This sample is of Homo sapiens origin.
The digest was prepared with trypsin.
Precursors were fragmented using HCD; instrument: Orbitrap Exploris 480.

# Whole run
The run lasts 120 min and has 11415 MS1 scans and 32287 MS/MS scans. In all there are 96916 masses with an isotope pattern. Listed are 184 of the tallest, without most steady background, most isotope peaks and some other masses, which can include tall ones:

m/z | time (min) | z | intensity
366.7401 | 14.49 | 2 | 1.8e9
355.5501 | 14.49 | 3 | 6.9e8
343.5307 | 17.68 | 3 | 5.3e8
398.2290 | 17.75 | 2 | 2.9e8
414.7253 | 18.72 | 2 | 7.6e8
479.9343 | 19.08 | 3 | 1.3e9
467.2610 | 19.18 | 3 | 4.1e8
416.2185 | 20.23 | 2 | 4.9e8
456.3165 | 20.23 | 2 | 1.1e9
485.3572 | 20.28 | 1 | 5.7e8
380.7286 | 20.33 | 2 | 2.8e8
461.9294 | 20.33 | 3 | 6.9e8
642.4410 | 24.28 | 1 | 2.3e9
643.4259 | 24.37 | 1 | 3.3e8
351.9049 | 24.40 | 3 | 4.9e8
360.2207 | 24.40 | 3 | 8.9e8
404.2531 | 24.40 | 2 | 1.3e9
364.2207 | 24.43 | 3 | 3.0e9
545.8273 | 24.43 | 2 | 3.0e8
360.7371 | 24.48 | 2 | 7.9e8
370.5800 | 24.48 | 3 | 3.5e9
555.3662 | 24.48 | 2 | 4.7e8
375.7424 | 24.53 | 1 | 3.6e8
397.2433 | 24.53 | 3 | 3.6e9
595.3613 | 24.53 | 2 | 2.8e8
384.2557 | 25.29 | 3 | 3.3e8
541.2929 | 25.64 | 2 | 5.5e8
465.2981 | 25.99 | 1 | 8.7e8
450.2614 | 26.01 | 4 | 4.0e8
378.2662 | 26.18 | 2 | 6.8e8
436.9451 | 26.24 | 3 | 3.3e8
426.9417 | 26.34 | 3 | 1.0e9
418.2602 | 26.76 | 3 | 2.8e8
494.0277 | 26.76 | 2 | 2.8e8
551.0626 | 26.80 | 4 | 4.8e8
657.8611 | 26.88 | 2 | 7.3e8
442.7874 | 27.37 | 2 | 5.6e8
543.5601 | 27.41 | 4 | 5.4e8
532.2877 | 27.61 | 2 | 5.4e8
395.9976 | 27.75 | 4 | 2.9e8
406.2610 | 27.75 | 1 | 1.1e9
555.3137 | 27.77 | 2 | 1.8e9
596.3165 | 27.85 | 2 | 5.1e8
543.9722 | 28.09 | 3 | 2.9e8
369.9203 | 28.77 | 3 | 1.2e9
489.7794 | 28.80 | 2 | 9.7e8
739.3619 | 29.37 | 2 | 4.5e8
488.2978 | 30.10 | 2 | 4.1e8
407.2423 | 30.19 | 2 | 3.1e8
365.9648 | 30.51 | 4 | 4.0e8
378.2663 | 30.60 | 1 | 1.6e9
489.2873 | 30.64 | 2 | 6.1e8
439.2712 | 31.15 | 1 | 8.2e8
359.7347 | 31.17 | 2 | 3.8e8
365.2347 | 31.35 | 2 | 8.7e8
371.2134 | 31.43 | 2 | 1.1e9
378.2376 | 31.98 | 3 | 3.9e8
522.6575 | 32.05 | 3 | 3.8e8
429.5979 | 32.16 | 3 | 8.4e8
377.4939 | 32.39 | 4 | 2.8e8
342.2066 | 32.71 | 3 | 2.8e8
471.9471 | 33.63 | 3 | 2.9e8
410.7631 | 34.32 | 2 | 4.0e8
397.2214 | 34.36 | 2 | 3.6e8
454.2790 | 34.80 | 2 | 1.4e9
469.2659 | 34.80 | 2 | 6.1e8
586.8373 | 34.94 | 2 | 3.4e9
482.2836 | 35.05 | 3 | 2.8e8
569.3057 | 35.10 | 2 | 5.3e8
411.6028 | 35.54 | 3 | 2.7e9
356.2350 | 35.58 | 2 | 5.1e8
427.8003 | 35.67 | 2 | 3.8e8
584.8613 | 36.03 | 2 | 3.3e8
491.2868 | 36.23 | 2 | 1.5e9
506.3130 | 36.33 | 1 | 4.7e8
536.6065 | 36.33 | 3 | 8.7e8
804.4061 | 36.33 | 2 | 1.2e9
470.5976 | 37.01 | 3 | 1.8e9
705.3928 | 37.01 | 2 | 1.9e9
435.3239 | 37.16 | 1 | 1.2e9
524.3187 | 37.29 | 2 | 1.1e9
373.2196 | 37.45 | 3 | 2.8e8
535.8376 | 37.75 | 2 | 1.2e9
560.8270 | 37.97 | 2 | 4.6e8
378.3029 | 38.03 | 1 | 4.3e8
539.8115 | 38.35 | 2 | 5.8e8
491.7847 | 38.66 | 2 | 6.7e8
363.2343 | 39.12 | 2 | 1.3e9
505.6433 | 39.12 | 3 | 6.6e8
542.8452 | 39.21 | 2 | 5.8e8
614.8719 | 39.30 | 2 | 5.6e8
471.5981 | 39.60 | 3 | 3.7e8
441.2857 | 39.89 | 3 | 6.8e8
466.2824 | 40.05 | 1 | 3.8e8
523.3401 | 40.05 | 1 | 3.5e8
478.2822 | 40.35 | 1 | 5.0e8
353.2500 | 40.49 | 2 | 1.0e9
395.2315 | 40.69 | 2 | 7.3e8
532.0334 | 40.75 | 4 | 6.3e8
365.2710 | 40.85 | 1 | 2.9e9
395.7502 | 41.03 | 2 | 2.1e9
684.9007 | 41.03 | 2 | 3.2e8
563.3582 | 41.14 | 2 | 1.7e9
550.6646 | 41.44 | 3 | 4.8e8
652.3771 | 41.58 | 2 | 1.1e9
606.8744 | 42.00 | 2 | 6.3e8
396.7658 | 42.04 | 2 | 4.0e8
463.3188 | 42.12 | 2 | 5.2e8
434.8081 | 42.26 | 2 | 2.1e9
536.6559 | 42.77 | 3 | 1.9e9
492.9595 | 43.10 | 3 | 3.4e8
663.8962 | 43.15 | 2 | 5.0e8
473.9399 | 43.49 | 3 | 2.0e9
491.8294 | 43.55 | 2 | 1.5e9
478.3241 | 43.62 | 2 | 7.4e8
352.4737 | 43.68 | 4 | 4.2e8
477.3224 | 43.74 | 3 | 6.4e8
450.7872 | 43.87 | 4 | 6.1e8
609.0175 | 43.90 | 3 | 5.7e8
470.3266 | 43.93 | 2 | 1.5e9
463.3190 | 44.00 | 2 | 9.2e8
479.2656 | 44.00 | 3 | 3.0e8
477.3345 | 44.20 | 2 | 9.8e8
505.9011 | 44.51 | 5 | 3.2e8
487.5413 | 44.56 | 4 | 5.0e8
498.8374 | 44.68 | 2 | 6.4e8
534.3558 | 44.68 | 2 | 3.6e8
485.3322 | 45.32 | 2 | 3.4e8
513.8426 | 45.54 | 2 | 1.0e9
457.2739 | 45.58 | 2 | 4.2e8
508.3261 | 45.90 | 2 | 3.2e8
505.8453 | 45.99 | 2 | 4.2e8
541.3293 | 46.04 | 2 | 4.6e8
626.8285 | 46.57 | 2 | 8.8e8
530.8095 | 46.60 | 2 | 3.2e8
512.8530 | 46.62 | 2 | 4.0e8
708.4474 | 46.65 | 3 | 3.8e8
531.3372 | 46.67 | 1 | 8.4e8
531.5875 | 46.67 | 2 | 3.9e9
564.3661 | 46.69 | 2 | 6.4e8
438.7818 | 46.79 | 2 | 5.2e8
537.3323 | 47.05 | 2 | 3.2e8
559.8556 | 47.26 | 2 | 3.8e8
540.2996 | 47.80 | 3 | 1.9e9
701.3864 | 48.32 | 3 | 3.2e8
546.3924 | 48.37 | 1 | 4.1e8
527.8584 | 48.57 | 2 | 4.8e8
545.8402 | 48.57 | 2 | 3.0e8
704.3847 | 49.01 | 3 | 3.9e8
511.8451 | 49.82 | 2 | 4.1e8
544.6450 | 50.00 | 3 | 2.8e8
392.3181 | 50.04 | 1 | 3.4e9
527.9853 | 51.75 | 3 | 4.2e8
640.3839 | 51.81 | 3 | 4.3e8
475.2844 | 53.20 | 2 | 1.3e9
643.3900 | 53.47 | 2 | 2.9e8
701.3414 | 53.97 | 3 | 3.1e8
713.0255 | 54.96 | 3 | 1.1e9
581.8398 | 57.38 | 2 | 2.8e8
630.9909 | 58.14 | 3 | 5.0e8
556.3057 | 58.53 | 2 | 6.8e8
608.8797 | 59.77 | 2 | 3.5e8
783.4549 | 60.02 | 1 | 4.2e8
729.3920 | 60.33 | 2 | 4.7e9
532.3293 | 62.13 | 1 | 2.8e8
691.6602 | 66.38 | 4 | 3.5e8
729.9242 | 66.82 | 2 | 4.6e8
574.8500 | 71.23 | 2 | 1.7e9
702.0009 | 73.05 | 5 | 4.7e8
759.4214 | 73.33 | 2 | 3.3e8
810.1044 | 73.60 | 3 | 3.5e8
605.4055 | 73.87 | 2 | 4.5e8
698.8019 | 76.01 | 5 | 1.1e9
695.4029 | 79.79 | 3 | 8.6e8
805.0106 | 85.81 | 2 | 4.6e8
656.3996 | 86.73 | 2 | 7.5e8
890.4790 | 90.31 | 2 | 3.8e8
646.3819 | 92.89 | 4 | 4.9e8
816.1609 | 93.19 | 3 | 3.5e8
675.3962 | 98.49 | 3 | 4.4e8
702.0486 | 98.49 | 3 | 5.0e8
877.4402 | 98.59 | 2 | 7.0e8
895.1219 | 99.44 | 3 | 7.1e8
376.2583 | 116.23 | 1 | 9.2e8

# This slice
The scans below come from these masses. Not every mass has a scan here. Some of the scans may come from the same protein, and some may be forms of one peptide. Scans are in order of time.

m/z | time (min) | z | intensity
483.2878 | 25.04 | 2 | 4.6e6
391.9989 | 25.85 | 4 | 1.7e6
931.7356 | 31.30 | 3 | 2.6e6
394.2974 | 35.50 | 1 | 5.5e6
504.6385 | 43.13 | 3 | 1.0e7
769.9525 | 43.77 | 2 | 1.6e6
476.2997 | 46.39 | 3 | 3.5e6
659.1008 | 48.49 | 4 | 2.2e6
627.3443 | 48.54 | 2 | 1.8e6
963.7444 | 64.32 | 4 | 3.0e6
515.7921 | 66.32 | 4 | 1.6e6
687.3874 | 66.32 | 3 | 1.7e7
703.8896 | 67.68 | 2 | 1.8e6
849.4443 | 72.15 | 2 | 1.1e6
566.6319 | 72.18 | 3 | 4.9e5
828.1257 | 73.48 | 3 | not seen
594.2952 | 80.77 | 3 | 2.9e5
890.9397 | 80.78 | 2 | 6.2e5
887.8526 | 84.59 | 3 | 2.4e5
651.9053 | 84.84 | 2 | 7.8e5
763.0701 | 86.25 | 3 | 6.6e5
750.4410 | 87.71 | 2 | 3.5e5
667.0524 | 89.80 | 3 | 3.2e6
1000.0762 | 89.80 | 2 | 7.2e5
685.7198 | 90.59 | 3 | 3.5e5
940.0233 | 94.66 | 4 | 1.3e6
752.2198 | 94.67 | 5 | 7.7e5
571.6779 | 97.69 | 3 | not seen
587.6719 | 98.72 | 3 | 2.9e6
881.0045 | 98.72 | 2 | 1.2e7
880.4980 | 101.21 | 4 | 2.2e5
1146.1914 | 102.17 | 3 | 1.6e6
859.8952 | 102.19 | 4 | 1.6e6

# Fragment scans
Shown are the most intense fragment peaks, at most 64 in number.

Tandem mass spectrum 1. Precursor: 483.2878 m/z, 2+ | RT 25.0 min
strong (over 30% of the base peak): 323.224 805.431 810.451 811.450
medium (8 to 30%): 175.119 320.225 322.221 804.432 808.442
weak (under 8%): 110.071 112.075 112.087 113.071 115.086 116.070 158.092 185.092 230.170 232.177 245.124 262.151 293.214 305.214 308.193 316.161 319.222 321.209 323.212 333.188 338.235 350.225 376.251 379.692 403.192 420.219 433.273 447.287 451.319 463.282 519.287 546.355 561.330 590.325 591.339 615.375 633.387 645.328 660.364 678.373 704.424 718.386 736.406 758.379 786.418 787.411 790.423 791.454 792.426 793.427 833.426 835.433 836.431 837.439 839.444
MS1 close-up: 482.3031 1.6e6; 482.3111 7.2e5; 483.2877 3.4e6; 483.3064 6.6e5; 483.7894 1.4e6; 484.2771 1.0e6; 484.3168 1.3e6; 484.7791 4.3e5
Likeliest peptide: [+304.2071]-AAVSASR
Posterior probability: 99%
Peak identities:
imm. R-NH3	112.09
y1-NH3+	158.09
y1+	175.12
y2-NH3+	245.12
y2+	262.15
cleaved tag	305.21
y3-NH3+	316.16
y3+	333.19
b1+	376.25
y4-NH3+	403.19
y4+	420.22
b2+	447.29
y5+	519.29
b3+	546.36
y6+	590.33
b4-H2O+	615.38
b4+	633.39
b5+	704.42
b6+	791.45

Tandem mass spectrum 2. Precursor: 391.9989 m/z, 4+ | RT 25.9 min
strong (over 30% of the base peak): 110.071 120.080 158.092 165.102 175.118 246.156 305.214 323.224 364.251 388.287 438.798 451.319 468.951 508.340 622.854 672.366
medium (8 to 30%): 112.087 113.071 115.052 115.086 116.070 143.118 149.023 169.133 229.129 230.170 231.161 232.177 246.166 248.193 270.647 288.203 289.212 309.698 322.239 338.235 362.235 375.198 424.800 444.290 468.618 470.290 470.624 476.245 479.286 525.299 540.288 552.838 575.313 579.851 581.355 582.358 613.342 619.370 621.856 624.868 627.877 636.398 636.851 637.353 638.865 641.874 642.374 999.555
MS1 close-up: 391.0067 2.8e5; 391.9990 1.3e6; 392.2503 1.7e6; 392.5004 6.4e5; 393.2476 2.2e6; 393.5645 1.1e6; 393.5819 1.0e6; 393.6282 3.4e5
Likeliest peptide: [+304.2071]-RK[+304.2071]PVTEAR
Posterior probability: 99%
Peak identities:
imm. R-NH3	112.09
y1-NH3+	158.09
y1+	175.12
y2-NH3+	229.13
b1++	231.16
y2+	246.16
cleaved tag	305.21
y3+	375.20
b2-NH3++	438.80
y4+	476.25
y7++	552.84
y5+	575.31
y6+	672.37

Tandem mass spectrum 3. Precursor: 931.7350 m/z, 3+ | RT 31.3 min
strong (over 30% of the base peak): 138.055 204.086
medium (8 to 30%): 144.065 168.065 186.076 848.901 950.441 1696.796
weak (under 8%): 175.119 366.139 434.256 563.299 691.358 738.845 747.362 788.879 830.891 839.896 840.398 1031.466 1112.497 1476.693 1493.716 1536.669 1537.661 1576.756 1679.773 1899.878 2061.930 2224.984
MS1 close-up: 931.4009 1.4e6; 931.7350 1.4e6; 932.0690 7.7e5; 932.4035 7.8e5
Likeliest peptide: [+304.2071]-EEQYN[+1298.4760]STYR selected as M+1
Posterior probability: 90%
Peak identities:
HexNAc fragment	138.06
HexNAc fragment	144.07
HexNAc-2H2O	168.07
y1+	175.12
HexNAc-H2O	186.08
HexNAc	204.09
HexHexNAc	366.14
b1+	434.26
b2+	563.30
b3+	691.36
Y0++	747.36
Y1++	848.90
b5-H2O+	950.44
Y3++	1031.47
Y4++	1112.50
Y0+	1493.72
Y1+	1696.80
Y2+	1899.88
Y3+	2061.93

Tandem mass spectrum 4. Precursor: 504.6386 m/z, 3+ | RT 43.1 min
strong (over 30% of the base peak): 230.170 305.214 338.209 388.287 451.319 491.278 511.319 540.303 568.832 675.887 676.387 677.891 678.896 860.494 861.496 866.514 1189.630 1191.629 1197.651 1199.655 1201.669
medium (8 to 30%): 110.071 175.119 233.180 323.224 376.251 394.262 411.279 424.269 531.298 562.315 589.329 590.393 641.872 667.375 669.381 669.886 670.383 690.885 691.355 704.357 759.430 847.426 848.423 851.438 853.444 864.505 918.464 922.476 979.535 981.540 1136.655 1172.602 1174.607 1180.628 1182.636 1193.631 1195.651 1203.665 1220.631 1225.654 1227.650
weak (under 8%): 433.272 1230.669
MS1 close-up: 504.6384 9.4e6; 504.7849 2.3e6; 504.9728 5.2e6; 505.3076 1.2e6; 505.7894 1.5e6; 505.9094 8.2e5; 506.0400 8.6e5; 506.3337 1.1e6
Likeliest peptide: [+304.2071]-ADAETLRK[+304.2071]
Posterior probability: 98%
Peak identities:
cleaved tag	305.21
b1+	376.25
y4++	411.28
y1+	451.32
b2+	491.28
y6++	511.32
b7++	531.30
b3+	562.32
y7++	568.83
y2-NH3+	590.39
b4+	691.36
y7+	1136.66

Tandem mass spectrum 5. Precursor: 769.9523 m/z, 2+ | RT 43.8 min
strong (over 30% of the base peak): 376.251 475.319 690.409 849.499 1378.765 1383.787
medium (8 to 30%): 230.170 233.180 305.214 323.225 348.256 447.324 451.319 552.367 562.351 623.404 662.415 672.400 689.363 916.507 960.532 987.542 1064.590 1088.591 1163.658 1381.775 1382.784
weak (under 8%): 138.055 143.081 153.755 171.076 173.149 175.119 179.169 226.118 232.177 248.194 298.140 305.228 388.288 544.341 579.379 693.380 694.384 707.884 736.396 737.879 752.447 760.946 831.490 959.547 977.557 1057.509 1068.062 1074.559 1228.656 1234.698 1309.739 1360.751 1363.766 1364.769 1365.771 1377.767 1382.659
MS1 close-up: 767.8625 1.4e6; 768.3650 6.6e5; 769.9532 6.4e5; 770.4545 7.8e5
Likeliest peptide: [+304.2071]-AVSQPEATK[+304.2071]
Posterior probability: 99%
Peak identities:
internal QP	226.12
internal PEA	298.14
cleaved tag	305.21
a1+	348.26
b1+	376.25
a2+	447.32
y1+	451.32
b2+	475.32
b3-H2O+	544.34
y2+	552.37
b3+	562.35
y3+	623.40
a4+	662.42
b4-H2O+	672.40
b4+	690.41
y4+	752.45
precursor-H2O++	760.95
y5-H2O+	831.49
y5+	849.50
b6+	916.51
y6-H2O+	959.55
y6-NH3+	960.53
y6+	977.56
b7+	987.54
y7+	1064.59
b8+	1088.59
y8+	1163.66

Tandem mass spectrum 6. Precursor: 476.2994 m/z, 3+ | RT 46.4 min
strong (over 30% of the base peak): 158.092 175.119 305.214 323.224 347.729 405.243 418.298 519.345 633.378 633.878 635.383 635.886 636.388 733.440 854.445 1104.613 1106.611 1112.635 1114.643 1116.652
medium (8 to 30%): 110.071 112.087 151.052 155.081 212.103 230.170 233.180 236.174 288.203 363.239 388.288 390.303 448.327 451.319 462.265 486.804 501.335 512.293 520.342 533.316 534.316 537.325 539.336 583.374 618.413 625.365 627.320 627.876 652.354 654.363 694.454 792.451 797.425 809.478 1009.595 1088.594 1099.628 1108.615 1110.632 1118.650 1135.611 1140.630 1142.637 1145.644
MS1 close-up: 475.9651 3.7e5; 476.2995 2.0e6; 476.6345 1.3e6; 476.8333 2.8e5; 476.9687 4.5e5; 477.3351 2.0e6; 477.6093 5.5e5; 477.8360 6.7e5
Likeliest peptide: [+304.2071]-LTVDK[+304.2071]SR
Posterior probability: 99%
Peak identities:
imm. R-NH3	112.09
y1-NH3+	158.09
y1+	175.12
cleaved tag	305.21
y3++	347.73
a1+	390.30
y4++	405.24
b1+	418.30
b2-H2O+	501.34
b2+	519.35
b5++	583.37
b3+	618.41
y3+	694.45
b4+	733.44
y4-NH3+	792.45
y4+	809.48
y6+	1009.60

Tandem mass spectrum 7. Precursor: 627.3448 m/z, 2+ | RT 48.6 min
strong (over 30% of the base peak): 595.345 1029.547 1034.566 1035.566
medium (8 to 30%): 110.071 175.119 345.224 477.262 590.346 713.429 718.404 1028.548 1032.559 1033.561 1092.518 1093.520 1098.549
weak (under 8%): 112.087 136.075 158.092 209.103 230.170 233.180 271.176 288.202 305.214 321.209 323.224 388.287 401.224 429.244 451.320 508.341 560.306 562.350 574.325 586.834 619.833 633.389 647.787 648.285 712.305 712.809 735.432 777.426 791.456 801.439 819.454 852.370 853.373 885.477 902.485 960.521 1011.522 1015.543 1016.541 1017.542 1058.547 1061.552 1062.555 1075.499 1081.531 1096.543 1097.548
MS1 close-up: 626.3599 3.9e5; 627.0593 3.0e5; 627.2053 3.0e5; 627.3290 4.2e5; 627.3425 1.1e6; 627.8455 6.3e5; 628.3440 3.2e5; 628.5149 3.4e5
Likeliest peptide: [+304.2071]-GDLQTM[+15.9949]LR
Posterior probability: 90%
Peak identities:
imm. R-NH3	112.09
y1-NH3+	158.09
y1+	175.12
y2-NH3+	271.18
y2+	288.20
cleaved tag	305.21
b2+	477.26
a3+	562.35
b3+	590.35
precursor-CH4SO++	595.35
y6-CH4SO+	713.43
b4+	718.40
y6+	777.43
a5+	791.46
b5-H2O+	801.44
b5+	819.45
b6-CH4SO+	902.49
b7-H2O+	1061.55
b7-H2O+ M+1	1062.56

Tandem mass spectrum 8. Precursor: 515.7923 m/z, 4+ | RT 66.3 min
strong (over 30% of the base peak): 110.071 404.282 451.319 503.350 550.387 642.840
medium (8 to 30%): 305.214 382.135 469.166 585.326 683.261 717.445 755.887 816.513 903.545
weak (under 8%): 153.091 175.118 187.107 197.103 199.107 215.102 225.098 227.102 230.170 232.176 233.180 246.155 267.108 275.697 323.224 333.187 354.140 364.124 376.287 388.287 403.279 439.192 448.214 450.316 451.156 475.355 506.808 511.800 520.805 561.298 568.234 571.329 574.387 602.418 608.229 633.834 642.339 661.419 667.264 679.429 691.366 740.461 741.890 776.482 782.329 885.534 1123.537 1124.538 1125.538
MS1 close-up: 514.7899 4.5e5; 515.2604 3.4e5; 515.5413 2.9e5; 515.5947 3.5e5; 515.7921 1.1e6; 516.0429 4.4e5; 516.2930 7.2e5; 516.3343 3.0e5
Likeliest peptide: [+304.2071]-VVVDVSHEDPEVK[+304.2071]
Posterior probability: 99%
Peak identities:
imm. H	110.07
internal VS	187.11
internal SH-CO	197.10
internal PE-CO	199.11
internal VD	215.10
internal SH	225.10
internal PE	227.10
internal HE	267.11
y2++	275.70
cleaved tag	305.21
internal SHE	354.14
internal HED-H2O	364.12
a1+	376.29
internal HED	382.14
b1+	404.28
internal DVSH	439.19
y1+	451.32
internal SHED	469.17
a2+	475.36
b2+	503.35
b7-H2O++	511.80
b7++	520.81
y2+	550.39
b8++	585.33
b3+	602.42
b9-H2O++	633.83
b9++	642.84
y3-H2O+	661.42
y3+	679.43
b10++	691.37
b4+	717.45
b11++	755.89
y4+	776.48
b5+	816.51
b6-H2O+	885.53
b6+	903.55

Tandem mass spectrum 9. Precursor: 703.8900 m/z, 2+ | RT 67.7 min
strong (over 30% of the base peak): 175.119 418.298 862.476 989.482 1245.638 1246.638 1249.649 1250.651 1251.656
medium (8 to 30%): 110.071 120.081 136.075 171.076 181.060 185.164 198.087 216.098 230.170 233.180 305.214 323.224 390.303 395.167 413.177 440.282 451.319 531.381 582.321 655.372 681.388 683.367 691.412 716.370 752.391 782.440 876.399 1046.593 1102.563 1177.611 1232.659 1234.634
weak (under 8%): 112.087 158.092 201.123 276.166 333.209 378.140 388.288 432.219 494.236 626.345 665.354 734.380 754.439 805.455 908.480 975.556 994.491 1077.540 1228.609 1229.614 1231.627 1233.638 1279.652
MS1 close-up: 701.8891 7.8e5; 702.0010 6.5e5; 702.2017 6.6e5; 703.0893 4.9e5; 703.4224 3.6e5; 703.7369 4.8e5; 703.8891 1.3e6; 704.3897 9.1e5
Likeliest peptide: [+304.2071]-LLC[+57.0215]GGGIAADR
Posterior probability: 99%
Peak identities:
imm. R-NH3	112.09
y1-NH3+	158.09
y1+	175.12
cleaved tag	305.21
a1+	390.30
b1+	418.30
y4+	432.22
b2+	531.38
b3+	691.41
y8+	716.37
b5+	805.46
b6+	862.48
y9+	876.40
b7+	975.56
y10+	989.48
b8+	1046.59
b10+	1232.66

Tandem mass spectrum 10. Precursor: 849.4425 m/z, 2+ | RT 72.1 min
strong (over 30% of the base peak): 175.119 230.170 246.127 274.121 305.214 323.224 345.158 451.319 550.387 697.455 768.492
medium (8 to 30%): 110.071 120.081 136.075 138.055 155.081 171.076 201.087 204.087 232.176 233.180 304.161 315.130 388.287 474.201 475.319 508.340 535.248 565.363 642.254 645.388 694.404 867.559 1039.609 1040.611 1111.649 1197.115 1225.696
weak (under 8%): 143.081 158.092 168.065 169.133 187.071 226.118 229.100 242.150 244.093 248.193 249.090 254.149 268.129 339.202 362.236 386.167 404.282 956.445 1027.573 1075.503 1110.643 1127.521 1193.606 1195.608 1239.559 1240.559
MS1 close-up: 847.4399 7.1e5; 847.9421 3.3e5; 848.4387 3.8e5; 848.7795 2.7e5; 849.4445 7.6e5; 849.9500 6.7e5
Likeliest peptide: C[+57.0215]LAENAGDVAFVK[+304.2071]
Posterior probability: 99%
Peak identities:
imm. F	120.08
internal AE	201.09
internal EN	244.09
a2+	246.13
b2+	274.12
cleaved tag	305.21
internal AEN	315.13
b3+	345.16
internal AENA	386.17
y1+	451.32
b4+	474.20
y2+	550.39
b6-NH3+	642.25
y3+	697.46
y4+	768.49
y5+	867.56
y7+	1039.61
y8+	1110.64

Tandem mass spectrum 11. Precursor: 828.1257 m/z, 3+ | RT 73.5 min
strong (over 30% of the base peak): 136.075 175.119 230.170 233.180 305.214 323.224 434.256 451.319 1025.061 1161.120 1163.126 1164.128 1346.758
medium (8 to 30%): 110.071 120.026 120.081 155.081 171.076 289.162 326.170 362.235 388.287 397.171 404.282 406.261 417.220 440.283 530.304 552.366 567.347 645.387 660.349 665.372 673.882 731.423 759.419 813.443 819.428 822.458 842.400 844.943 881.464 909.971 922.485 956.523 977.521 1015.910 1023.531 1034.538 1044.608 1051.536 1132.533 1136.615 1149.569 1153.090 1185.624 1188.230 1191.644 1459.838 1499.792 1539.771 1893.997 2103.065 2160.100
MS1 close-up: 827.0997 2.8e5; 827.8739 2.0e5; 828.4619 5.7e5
Likeliest peptide: [+304.2071]-EPQ[+0.9840]VYTLPPSRDELTK[+304.2071]
Posterior probability: 95%
Peak identities:
imm. Y	136.08
cleaved tag	305.21
internal PQ[+0.9840]V	326.17
a1+	406.26
b1+	434.26
y1+	451.32
y2+	552.37
b3+	660.35
y9-NH3++	665.37
y9++	673.88
a4+	731.42
b4+	759.42
precursor-NH3+++	822.46
b12++	844.94
b5+	922.49
b6+	1023.53
y15++	1025.06
b7+	1136.62
y9+	1346.76
y10+	1459.84

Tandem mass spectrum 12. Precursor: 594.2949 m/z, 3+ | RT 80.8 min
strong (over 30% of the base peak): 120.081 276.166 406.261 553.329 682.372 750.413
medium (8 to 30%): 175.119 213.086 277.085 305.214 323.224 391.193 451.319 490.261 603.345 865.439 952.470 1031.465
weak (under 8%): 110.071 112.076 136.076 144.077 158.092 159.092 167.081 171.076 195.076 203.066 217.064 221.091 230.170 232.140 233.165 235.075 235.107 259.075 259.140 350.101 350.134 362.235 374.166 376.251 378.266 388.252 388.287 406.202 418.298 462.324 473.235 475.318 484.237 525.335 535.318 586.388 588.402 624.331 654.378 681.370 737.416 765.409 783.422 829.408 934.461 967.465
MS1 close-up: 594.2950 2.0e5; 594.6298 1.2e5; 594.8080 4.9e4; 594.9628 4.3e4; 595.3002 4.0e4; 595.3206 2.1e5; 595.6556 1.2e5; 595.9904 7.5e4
Likeliest peptide: [+304.2071]-TFEM[+15.9949]SDFIVDTR
Posterior probability: 99%
Peak identities:
imm. F	120.08
y1-NH3+	158.09
y1+	175.12
internal SD	203.07
internal M[+15.9949]S-H2O	217.06
internal M[+15.9949]S	235.08
internal EM[+15.9949]-H2O	259.08
y2-NH3+	259.14
y2+	276.17
internal EM[+15.9949]	277.09
cleaved tag	305.21
internal M[+15.9949]SD	350.10
internal SDF	350.13
y3-NH3+	374.17
a1+	378.27
y3+	391.19
b1+	406.26
y4-NH3+	473.24
y4+	490.26
a2+	525.34
b2-H2O+	535.32
b2+	553.33
y5+	603.35
a3+	654.38
b3+	682.37
y6+	750.41
b4-CH4SO+	765.41
b4+	829.41
y7+	865.44
y8-H2O+	934.46
y8+	952.47
b6-CH4SO+	967.47
b6+	1031.47

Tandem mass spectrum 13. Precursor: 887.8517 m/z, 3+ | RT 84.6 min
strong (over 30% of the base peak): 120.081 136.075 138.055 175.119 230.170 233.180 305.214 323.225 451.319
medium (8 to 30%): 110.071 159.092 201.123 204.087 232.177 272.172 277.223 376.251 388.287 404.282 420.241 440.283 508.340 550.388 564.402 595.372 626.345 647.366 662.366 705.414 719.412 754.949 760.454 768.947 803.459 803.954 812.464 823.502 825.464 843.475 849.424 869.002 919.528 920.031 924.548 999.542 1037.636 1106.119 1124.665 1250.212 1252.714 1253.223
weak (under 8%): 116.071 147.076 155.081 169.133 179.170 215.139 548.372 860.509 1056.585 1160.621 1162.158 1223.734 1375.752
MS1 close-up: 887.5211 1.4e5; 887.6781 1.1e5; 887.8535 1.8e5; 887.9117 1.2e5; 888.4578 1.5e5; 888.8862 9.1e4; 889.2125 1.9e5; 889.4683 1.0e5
Likeliest peptide: [+304.2071]-DELTK[+304.2071]NQVSLTC[+57.0215]LVK[+304.2071] selected as M+1
Posterior probability: 99%
Peak identities:
cleaved tag	305.21
b1+	420.24
y1+	451.32
y2+	550.39
b3+	662.37
b7++	719.41
b8++	768.95
b9-H2O++	803.46
b9-NH3++	803.95
b9++	812.46
y4+	823.50
b10++	869.00
b11++	919.53
b11++ M+1	920.03
y5+	924.55
b12++	999.54
y6+	1037.64
y7+	1124.67
y8+	1223.73

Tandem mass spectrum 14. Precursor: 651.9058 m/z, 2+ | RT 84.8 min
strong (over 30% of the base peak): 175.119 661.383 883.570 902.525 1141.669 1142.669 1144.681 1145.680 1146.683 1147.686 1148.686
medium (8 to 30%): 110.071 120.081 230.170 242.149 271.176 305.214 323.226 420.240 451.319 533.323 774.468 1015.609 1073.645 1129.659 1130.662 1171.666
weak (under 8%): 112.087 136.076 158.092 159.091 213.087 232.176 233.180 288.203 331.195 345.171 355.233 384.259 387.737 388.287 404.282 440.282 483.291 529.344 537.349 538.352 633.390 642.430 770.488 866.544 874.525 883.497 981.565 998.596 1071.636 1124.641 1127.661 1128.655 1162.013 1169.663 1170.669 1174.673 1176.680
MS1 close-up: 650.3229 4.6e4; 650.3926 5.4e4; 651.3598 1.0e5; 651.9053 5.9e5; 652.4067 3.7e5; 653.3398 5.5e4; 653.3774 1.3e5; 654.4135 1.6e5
Likeliest peptide: [+304.2071]-DLQLQILR
Posterior probability: 99%
Peak identities:
imm. R-NH3	112.09
y1-NH3+	158.09
y1+	175.12
y2-NH3+	271.18
y2+	288.20
cleaved tag	305.21
internal LQL	355.23
y3-NH3+	384.26
b1+	420.24
internal LQLQ	483.29
y4+	529.34
b2+	533.32
a3+	633.39
y5+	642.43
b3+	661.38
y6+	770.49
b4+	774.47
y7-NH3+	866.54
a5+	874.53
y7+	883.57
b5+	902.53
b6+	1015.61

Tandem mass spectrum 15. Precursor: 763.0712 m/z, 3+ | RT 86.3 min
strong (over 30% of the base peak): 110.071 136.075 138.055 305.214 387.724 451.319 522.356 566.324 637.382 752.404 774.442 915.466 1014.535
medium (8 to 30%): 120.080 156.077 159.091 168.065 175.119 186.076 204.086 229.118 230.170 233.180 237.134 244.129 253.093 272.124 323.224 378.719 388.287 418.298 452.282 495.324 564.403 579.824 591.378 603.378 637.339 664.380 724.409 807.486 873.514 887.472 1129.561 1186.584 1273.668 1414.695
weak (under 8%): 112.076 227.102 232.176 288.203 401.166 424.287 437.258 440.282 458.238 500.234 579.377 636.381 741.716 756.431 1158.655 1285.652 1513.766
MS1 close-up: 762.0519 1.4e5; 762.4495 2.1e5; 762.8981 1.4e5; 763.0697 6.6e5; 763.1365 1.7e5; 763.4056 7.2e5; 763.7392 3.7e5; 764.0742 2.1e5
Likeliest peptide: [+304.2071]-FNWYVDGVEVHN[+0.9840]AK[+304.2071]
Posterior probability: 99%
Peak identities:
imm. H	110.07
imm. F	120.08
imm. Y	136.08
imm. W	159.09
internal VE	229.12
internal VH	237.13
internal HN[+0.9840]	253.09
internal VDG	272.12
cleaved tag	305.21
y4++	387.72
internal DGVE	401.17
a1+	424.29
y5++	437.26
y1+	451.32
b1+	452.28
y2+	522.36
b2+	566.32
y8++	579.82
y9++	637.34
y3+	637.38
a3+	724.41
b3+	752.40
y4-H2O+	756.43
y4+	774.44
y5+	873.51
a4+	887.47
b4+	915.47
b5+	1014.54
b6+	1129.56
b7+	1186.58
y9+	1273.67
b8+	1285.65
b9+	1414.70
b10+	1513.77

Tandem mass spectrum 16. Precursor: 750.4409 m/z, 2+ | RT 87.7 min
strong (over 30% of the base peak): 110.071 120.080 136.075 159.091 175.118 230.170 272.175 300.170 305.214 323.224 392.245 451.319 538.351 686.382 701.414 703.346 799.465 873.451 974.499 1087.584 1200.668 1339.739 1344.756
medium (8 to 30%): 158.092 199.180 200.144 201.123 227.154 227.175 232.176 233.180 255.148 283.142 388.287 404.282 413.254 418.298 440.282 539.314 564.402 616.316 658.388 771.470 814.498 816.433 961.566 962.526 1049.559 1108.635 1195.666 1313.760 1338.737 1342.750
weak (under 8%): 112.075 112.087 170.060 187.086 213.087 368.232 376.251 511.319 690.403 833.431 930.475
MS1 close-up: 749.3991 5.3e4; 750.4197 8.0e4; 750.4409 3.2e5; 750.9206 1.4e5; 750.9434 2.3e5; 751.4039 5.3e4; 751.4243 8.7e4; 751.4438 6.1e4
Likeliest peptide: [+304.2071]-SFFLYSK[+304.2071]
Posterior probability: 99%
Peak identities:
imm. F	120.08
imm. Y	136.08
cleaved tag	305.21
b1+	392.25
y1+	451.32
a2+	511.32
y2+	538.35
b2+	539.31
a3+	658.39
b3+	686.38
y3+	701.41
a4+	771.47
b4+	799.47
y4+	814.50
y5+	961.57
b5+	962.53
b6+	1049.56
y6+	1108.64

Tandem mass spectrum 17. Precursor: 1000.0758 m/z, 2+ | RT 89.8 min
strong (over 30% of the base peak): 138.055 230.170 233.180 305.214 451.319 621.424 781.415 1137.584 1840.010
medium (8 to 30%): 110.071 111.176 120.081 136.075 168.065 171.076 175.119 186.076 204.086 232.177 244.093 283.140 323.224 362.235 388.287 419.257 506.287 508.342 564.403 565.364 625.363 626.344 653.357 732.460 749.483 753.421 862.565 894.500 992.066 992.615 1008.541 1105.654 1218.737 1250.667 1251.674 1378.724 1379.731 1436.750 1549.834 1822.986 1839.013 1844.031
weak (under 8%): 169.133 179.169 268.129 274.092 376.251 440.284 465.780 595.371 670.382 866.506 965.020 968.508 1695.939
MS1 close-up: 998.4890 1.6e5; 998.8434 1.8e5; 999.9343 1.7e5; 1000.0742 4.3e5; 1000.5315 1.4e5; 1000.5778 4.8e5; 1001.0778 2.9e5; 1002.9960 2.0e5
Likeliest peptide: [+304.2071]-GGSFQLNELQGLK[+304.2071]
Posterior probability: 99%
Peak identities:
imm. F	120.08
internal NE	244.09
cleaved tag	305.21
b1+	362.24
b2+	419.26
y1+	451.32
b3+	506.29
y2+	564.40
y3+	621.42
a4+	625.36
b4+	653.36
y4-NH3+	732.46
y4+	749.48
a5+	753.42
b5+	781.42
y5+	862.57
a6+	866.51
b6+	894.50
b7+	1008.54
y7+	1105.65
b8+	1137.58
y8+	1218.74
b9+	1250.67
b9+ M+1	1251.67
b10+	1378.72
b10+ M+1	1379.73

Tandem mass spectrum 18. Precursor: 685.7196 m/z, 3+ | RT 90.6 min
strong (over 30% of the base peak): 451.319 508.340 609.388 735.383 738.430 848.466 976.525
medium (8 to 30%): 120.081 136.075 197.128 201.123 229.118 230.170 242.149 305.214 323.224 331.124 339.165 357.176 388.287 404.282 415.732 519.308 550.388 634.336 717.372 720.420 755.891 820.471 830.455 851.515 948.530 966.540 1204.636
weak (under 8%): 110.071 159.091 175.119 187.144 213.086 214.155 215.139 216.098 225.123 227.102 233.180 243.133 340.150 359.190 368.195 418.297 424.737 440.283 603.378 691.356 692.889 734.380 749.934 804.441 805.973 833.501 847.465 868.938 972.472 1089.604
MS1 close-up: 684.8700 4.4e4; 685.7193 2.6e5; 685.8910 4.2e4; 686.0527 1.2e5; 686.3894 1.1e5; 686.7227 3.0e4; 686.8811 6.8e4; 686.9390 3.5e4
Likeliest peptide: [+304.2071]-VN[+0.9840]DTIQIDLETGK[+304.2071]
Posterior probability: 99%
Peak identities:
internal TI-CO	187.14
internal TI-H2O	197.13
internal ID-CO	201.12
internal IQ-CO	214.16
internal TI	215.14
internal LE-H2O	225.12
internal ID	229.12
internal IQ	242.15
internal LE	243.13
cleaved tag	305.21
internal QID	357.18
b1+	404.28
y1+	451.32
y2+	508.34
b2+	519.31
y3+	609.39
b3+	634.34
b4-H2O+	717.37
y4-H2O+	720.42
b4+	735.38
y4+	738.43
a5+	820.47
b5-H2O+	830.46
y5-H2O+	833.50
b5+	848.47
y5+	851.52
y6-H2O+	948.53
y6+	966.54
b6+	976.53
b7+	1089.60
b8+	1204.64

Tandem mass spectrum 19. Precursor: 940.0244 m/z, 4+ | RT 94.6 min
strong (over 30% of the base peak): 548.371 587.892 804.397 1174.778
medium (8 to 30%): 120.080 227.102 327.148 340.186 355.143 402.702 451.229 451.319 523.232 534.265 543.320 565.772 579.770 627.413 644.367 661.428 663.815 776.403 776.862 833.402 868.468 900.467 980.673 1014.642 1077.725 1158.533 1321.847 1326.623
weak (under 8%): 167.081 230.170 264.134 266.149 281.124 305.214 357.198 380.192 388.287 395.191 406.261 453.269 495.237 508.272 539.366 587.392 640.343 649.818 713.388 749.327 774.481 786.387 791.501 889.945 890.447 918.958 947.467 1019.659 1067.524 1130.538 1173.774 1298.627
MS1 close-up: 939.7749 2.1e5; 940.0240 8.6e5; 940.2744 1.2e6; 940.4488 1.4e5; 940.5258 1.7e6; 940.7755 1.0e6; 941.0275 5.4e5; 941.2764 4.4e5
Likeliest peptide: [+304.2071]-THTC[+57.0215]PPC[+57.0215]PAPELLGGPSVFLFPPK[+304.2071]PK[+304.2071]
Posterior probability: 99%
Peak identities:
imm. F	120.08
internal PE	227.10
internal PAP	266.15
cleaved tag	305.21
internal PEL	340.19
internal C[+57.0215]PP	355.14
internal PAPE	395.19
b4++	402.70
b1+	406.26
b5++	451.23
y1+	451.32
internal PELL	453.27
internal PAPEL	508.27
internal PPC[+57.0215]PA	523.23
y4++	539.37
b2+	543.32
y2+	548.37
b7++	579.77
y5++	587.89
internal PPK[+304.2071]	627.41
b3+	644.37
y6++	661.43
b9++	663.82
internal FPPK[+304.2071]	774.48
a4+	776.40
b11++	776.86
b4-H2O+	786.39
y8++	791.50
b4+	804.40
b12++	833.40
b13++	889.95
b13++ M+1	890.45
y3+	980.67
y4+	1077.73
a7+	1130.54
b7+	1158.53
y5+	1174.78
a9+	1298.63
y6+	1321.85
b9+	1326.62

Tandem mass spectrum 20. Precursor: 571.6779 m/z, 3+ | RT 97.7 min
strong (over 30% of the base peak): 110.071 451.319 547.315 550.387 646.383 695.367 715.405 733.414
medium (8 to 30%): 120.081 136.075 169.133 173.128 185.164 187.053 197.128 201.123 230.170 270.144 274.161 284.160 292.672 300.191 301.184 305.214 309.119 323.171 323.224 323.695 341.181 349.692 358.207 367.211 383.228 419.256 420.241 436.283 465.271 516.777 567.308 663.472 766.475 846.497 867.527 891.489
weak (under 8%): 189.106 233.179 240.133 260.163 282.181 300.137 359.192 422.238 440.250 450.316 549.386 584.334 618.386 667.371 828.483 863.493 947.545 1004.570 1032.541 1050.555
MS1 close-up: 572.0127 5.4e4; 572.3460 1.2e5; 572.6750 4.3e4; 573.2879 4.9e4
Likeliest peptide: [+304.2071]-NQVSLTCLVK[+304.2071]
Posterior probability: 99%
Peak identities:
internal SL-CO	173.13
internal SL	201.12
internal VSL-H2O	282.18
internal VSL	300.19
cleaved tag	305.21
b1+	419.26
y1+	451.32
b2+	547.32
y2+	550.39
a3+	618.39
b3+	646.38
y3+	663.47
b4-H2O+	715.41
b4+	733.41
y4+	766.48
b5-H2O+	828.48
b5+	846.50
y5+	867.53
b6+	947.55
b7-H2O+	1032.54
b7+	1050.56

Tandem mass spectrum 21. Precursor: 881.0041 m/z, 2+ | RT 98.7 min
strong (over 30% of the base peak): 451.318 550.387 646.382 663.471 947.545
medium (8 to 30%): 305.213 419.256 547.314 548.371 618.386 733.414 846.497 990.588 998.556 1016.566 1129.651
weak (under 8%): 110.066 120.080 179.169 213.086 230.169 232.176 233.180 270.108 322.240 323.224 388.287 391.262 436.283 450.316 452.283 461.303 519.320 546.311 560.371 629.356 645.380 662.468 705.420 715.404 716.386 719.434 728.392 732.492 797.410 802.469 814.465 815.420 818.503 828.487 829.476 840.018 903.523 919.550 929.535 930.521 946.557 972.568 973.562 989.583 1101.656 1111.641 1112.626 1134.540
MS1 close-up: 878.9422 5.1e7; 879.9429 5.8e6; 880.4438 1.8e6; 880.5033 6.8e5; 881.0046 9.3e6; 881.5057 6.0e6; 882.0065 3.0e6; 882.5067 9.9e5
Relative to scan 20, this peptide measures about 47.98 Da heavier. Shared peaks include that scan's b2+, b3+, b4+, b5+, b6+, y1+, y2+ and y3+. Shifted by that mass: that scan's y4+ to 814.47.
Likeliest peptide: [+304.2071]-NQVSLTC[+47.9847]LVK[+304.2071]
Posterior probability: 90%
Peak identities:
cleaved tag	305.21
a1+	391.26
b1+	419.26
y1+	451.32
a2+	519.32
b2+	547.31
y2+	550.39
a3+	618.39
b3-NH3+	629.36
b3+	646.38
y3+	663.47
a4+	705.42
b4-H2O+	715.40
b4-NH3+	716.39
b4+	733.41
y4+	814.47
a5+	818.50
b5-H2O+	828.49
b5-NH3+	829.48
b5+	846.50
a6+	919.55
b6-H2O+	929.54
b6-NH3+	930.52
b6+	947.55

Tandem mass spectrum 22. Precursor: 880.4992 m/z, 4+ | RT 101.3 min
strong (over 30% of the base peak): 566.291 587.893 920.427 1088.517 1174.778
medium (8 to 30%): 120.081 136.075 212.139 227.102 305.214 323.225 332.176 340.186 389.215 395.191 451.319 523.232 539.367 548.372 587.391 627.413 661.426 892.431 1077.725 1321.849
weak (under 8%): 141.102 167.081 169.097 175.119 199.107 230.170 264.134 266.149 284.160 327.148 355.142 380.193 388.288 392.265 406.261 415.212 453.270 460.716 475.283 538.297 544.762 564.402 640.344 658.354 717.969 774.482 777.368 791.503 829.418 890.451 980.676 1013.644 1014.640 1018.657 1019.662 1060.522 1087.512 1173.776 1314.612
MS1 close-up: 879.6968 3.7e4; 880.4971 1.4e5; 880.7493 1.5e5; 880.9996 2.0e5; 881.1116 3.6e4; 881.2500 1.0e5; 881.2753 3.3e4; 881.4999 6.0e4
Relative to scan 19, this peptide measures about 238.10 Da lighter. Recurring here: scan 19's y3+, y4+, y4++, y5+, y5++, y6+, y6++ and y8++. Moved by the same mass: that scan's b4+ to 566.29 (b2+ here), b7+ to 920.43 (b5+ here), b9+ to 1088.52 (b7+ here).
Likeliest peptide: [+304.2071]-TC[+57.0215]PPC[+57.0215]PAPELLGGPSVFLFPPK[+304.2071]PK[+304.2071]
Posterior probability: 99%
Peak identities:
imm. F	120.08
internal PA-CO	141.10
internal PA	169.10
internal PE-CO	199.11
internal PE	227.10
internal PAP	266.15
internal PSV	284.16
cleaved tag	305.21
internal PEL	340.19
internal C[+57.0215]PP	355.14
y5+++	392.27
internal PAPE	395.19
b1+	406.26
y1+	451.32
internal PELL	453.27
internal PPC[+57.0215]PA	523.23
a2+	538.30
y4++	539.37
y2+	548.37
b2+	566.29
y5++	587.89
internal PPK[+304.2071]	627.41
y6++	661.43
y7++	717.97
internal FPPK[+304.2071]	774.48
y8++	791.50
a5+	892.43
b5+	920.43
y3+	980.68
a7+	1060.52
y4+	1077.73
b7+	1088.52
y5+	1174.78
b9+	1314.61
y6+	1321.85

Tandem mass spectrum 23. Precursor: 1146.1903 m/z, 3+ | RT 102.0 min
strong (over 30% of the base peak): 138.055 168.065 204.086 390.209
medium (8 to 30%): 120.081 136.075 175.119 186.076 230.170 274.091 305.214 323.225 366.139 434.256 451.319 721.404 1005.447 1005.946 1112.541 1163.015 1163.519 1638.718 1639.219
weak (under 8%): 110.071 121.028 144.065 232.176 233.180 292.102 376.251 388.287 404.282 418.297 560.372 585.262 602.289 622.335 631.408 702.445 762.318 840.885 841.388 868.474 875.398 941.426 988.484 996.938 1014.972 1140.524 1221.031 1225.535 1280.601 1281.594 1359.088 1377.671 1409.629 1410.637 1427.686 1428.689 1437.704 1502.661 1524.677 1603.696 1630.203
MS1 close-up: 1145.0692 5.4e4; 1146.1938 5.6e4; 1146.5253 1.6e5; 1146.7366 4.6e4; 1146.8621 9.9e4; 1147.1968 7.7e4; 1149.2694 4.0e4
Likeliest peptide: [+304.2071]-ESTVFEDLSDEAERDEYELLC[+57.0215]PDNTR
Posterior probability: 99%
Peak identities:
imm. F	120.08
imm. Y	136.08
y1+	175.12
cleaved tag	305.21
y3+	390.21
b1+	434.26
y5-NH3+	585.26
y5+	602.29
b3+	622.34
b4+	721.40
y6+	762.32
y13++	840.89
y13++ M+1	841.39
b5+	868.47
y7+	875.40
y8+	988.48
y16-NH3++	996.94
y16++	1005.45
y16++ M+1	1005.95
b7+	1112.54
precursor-NH3+++	1140.52
y19++	1163.02
y19++ M+1	1163.52
y10+	1280.60
b19++	1281.59
y11+	1409.63
y11+ M+1	1410.64
b10+	1427.69
b10+ M+1	1428.69

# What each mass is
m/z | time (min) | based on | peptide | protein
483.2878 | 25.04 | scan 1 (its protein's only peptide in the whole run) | [+304.2071]-AAVSASR | DHX29 (rests on one peptide)
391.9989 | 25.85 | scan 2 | [+304.2071]-RK[+304.2071]PVTEAR | LTF
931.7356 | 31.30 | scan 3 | [+304.2071]-EEQYN[+1298.4760]STYR selected as M+1 | Immunoglobulin gamma-1 heavy chain (P0DOX5) (or a close relative)
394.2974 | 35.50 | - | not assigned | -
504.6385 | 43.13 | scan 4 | [+304.2071]-ADAETLRK[+304.2071] | ANXA5
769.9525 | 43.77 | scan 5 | [+304.2071]-AVSQPEATK[+304.2071] | LTF
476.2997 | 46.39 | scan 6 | [+304.2071]-LTVDK[+304.2071]SR | Immunoglobulin gamma-1 heavy chain (P0DOX5) (or a close relative)
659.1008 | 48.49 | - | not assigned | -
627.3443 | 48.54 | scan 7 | [+304.2071]-GDLQTM[+15.9949]LR | SUN1
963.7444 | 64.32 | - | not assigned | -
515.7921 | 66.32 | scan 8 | [+304.2071]-VVVDVSHEDPEVK[+304.2071] | Immunoglobulin gamma-1 heavy chain (P0DOX5) (or a close relative)
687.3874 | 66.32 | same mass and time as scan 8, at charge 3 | [+304.2071]-VVVDVSHEDPEVK[+304.2071] | Immunoglobulin gamma-1 heavy chain (P0DOX5) (or a close relative)
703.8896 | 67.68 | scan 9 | [+304.2071]-LLC[+57.0215]GGGIAADR | ALDH2
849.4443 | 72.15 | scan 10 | C[+57.0215]LAENAGDVAFVK[+304.2071] | LTF
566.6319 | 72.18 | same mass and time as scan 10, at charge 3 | C[+57.0215]LAENAGDVAFVK[+304.2071] | LTF
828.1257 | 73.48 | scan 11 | [+304.2071]-EPQ[+0.9840]VYTLPPSRDELTK[+304.2071] | Immunoglobulin gamma-1 heavy chain (P0DOX5) (or a close relative)
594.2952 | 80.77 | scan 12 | [+304.2071]-TFEM[+15.9949]SDFIVDTR | FLNB
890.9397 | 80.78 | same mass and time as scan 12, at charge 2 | [+304.2071]-TFEM[+15.9949]SDFIVDTR | FLNB
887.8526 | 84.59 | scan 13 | [+304.2071]-DELTK[+304.2071]NQVSLTC[+57.0215]LVK[+304.2071] selected as M+1 | Immunoglobulin gamma-1 heavy chain (P0DOX5) (or a close relative)
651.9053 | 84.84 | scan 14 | [+304.2071]-DLQLQILR | SUN1
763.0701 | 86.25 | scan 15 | [+304.2071]-FNWYVDGVEVHN[+0.9840]AK[+304.2071] | Immunoglobulin gamma-1 heavy chain (P0DOX5) (or a close relative)
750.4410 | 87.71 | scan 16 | [+304.2071]-SFFLYSK[+304.2071] | Immunoglobulin gamma-1 heavy chain (P0DOX5) (or a close relative)
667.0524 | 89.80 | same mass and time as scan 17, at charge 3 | [+304.2071]-GGSFQLNELQGLK[+304.2071] | LTF
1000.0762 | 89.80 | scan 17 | [+304.2071]-GGSFQLNELQGLK[+304.2071] | LTF
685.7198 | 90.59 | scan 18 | [+304.2071]-VN[+0.9840]DTIQIDLETGK[+304.2071] | RPS4X
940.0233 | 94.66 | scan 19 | [+304.2071]-THTC[+57.0215]PPC[+57.0215]PAPELLGGPSVFLFPPK[+304.2071]PK[+304.2071] | Immunoglobulin gamma-1 heavy chain (P0DOX5) (or a close relative)
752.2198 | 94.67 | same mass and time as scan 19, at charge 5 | [+304.2071]-THTC[+57.0215]PPC[+57.0215]PAPELLGGPSVFLFPPK[+304.2071]PK[+304.2071] | Immunoglobulin gamma-1 heavy chain (P0DOX5) (or a close relative)
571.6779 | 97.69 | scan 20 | [+304.2071]-NQVSLTCLVK[+304.2071] | Immunoglobulin gamma-1 heavy chain (P0DOX5) (or a close relative)
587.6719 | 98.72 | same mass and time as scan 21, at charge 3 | [+304.2071]-NQVSLTC[+47.9847]LVK[+304.2071] | Immunoglobulin gamma-1 heavy chain (P0DOX5) (or a close relative)
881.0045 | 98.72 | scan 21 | [+304.2071]-NQVSLTC[+47.9847]LVK[+304.2071] | Immunoglobulin gamma-1 heavy chain (P0DOX5) (or a close relative)
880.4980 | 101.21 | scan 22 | [+304.2071]-TC[+57.0215]PPC[+57.0215]PAPELLGGPSVFLFPPK[+304.2071]PK[+304.2071] | Immunoglobulin gamma-1 heavy chain (P0DOX5) (or a close relative)
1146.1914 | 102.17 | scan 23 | [+304.2071]-ESTVFEDLSDEAERDEYELLC[+57.0215]PDNTR | LTF
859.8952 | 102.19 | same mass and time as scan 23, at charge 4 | [+304.2071]-ESTVFEDLSDEAERDEYELLC[+57.0215]PDNTR | LTF

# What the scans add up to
- Scans 2, 5, 10, 17 and 23: 5 peptides of Lactotransferrin (LTF, P02788). These scans cover residues 29-37, 120-132, 230-255, 553-565 and 599-606 of its 710 residues.
- Scans 3, 6, 8, 11, 13, 15, 16, 19, 20, 21 and 22: 10 peptides of Immunoglobulin gamma-1 heavy chain (P0DOX5). These scans cover residues 225-250, 264-290, 295-303, 347-372 and 405-418 of its 449 residues. Each could also come from a close relative.
- Scans 7 and 14: 2 peptides of SUN domain-containing protein 1 (SUN1, O94901). These scans cover residues 545-560 of its 785 residues.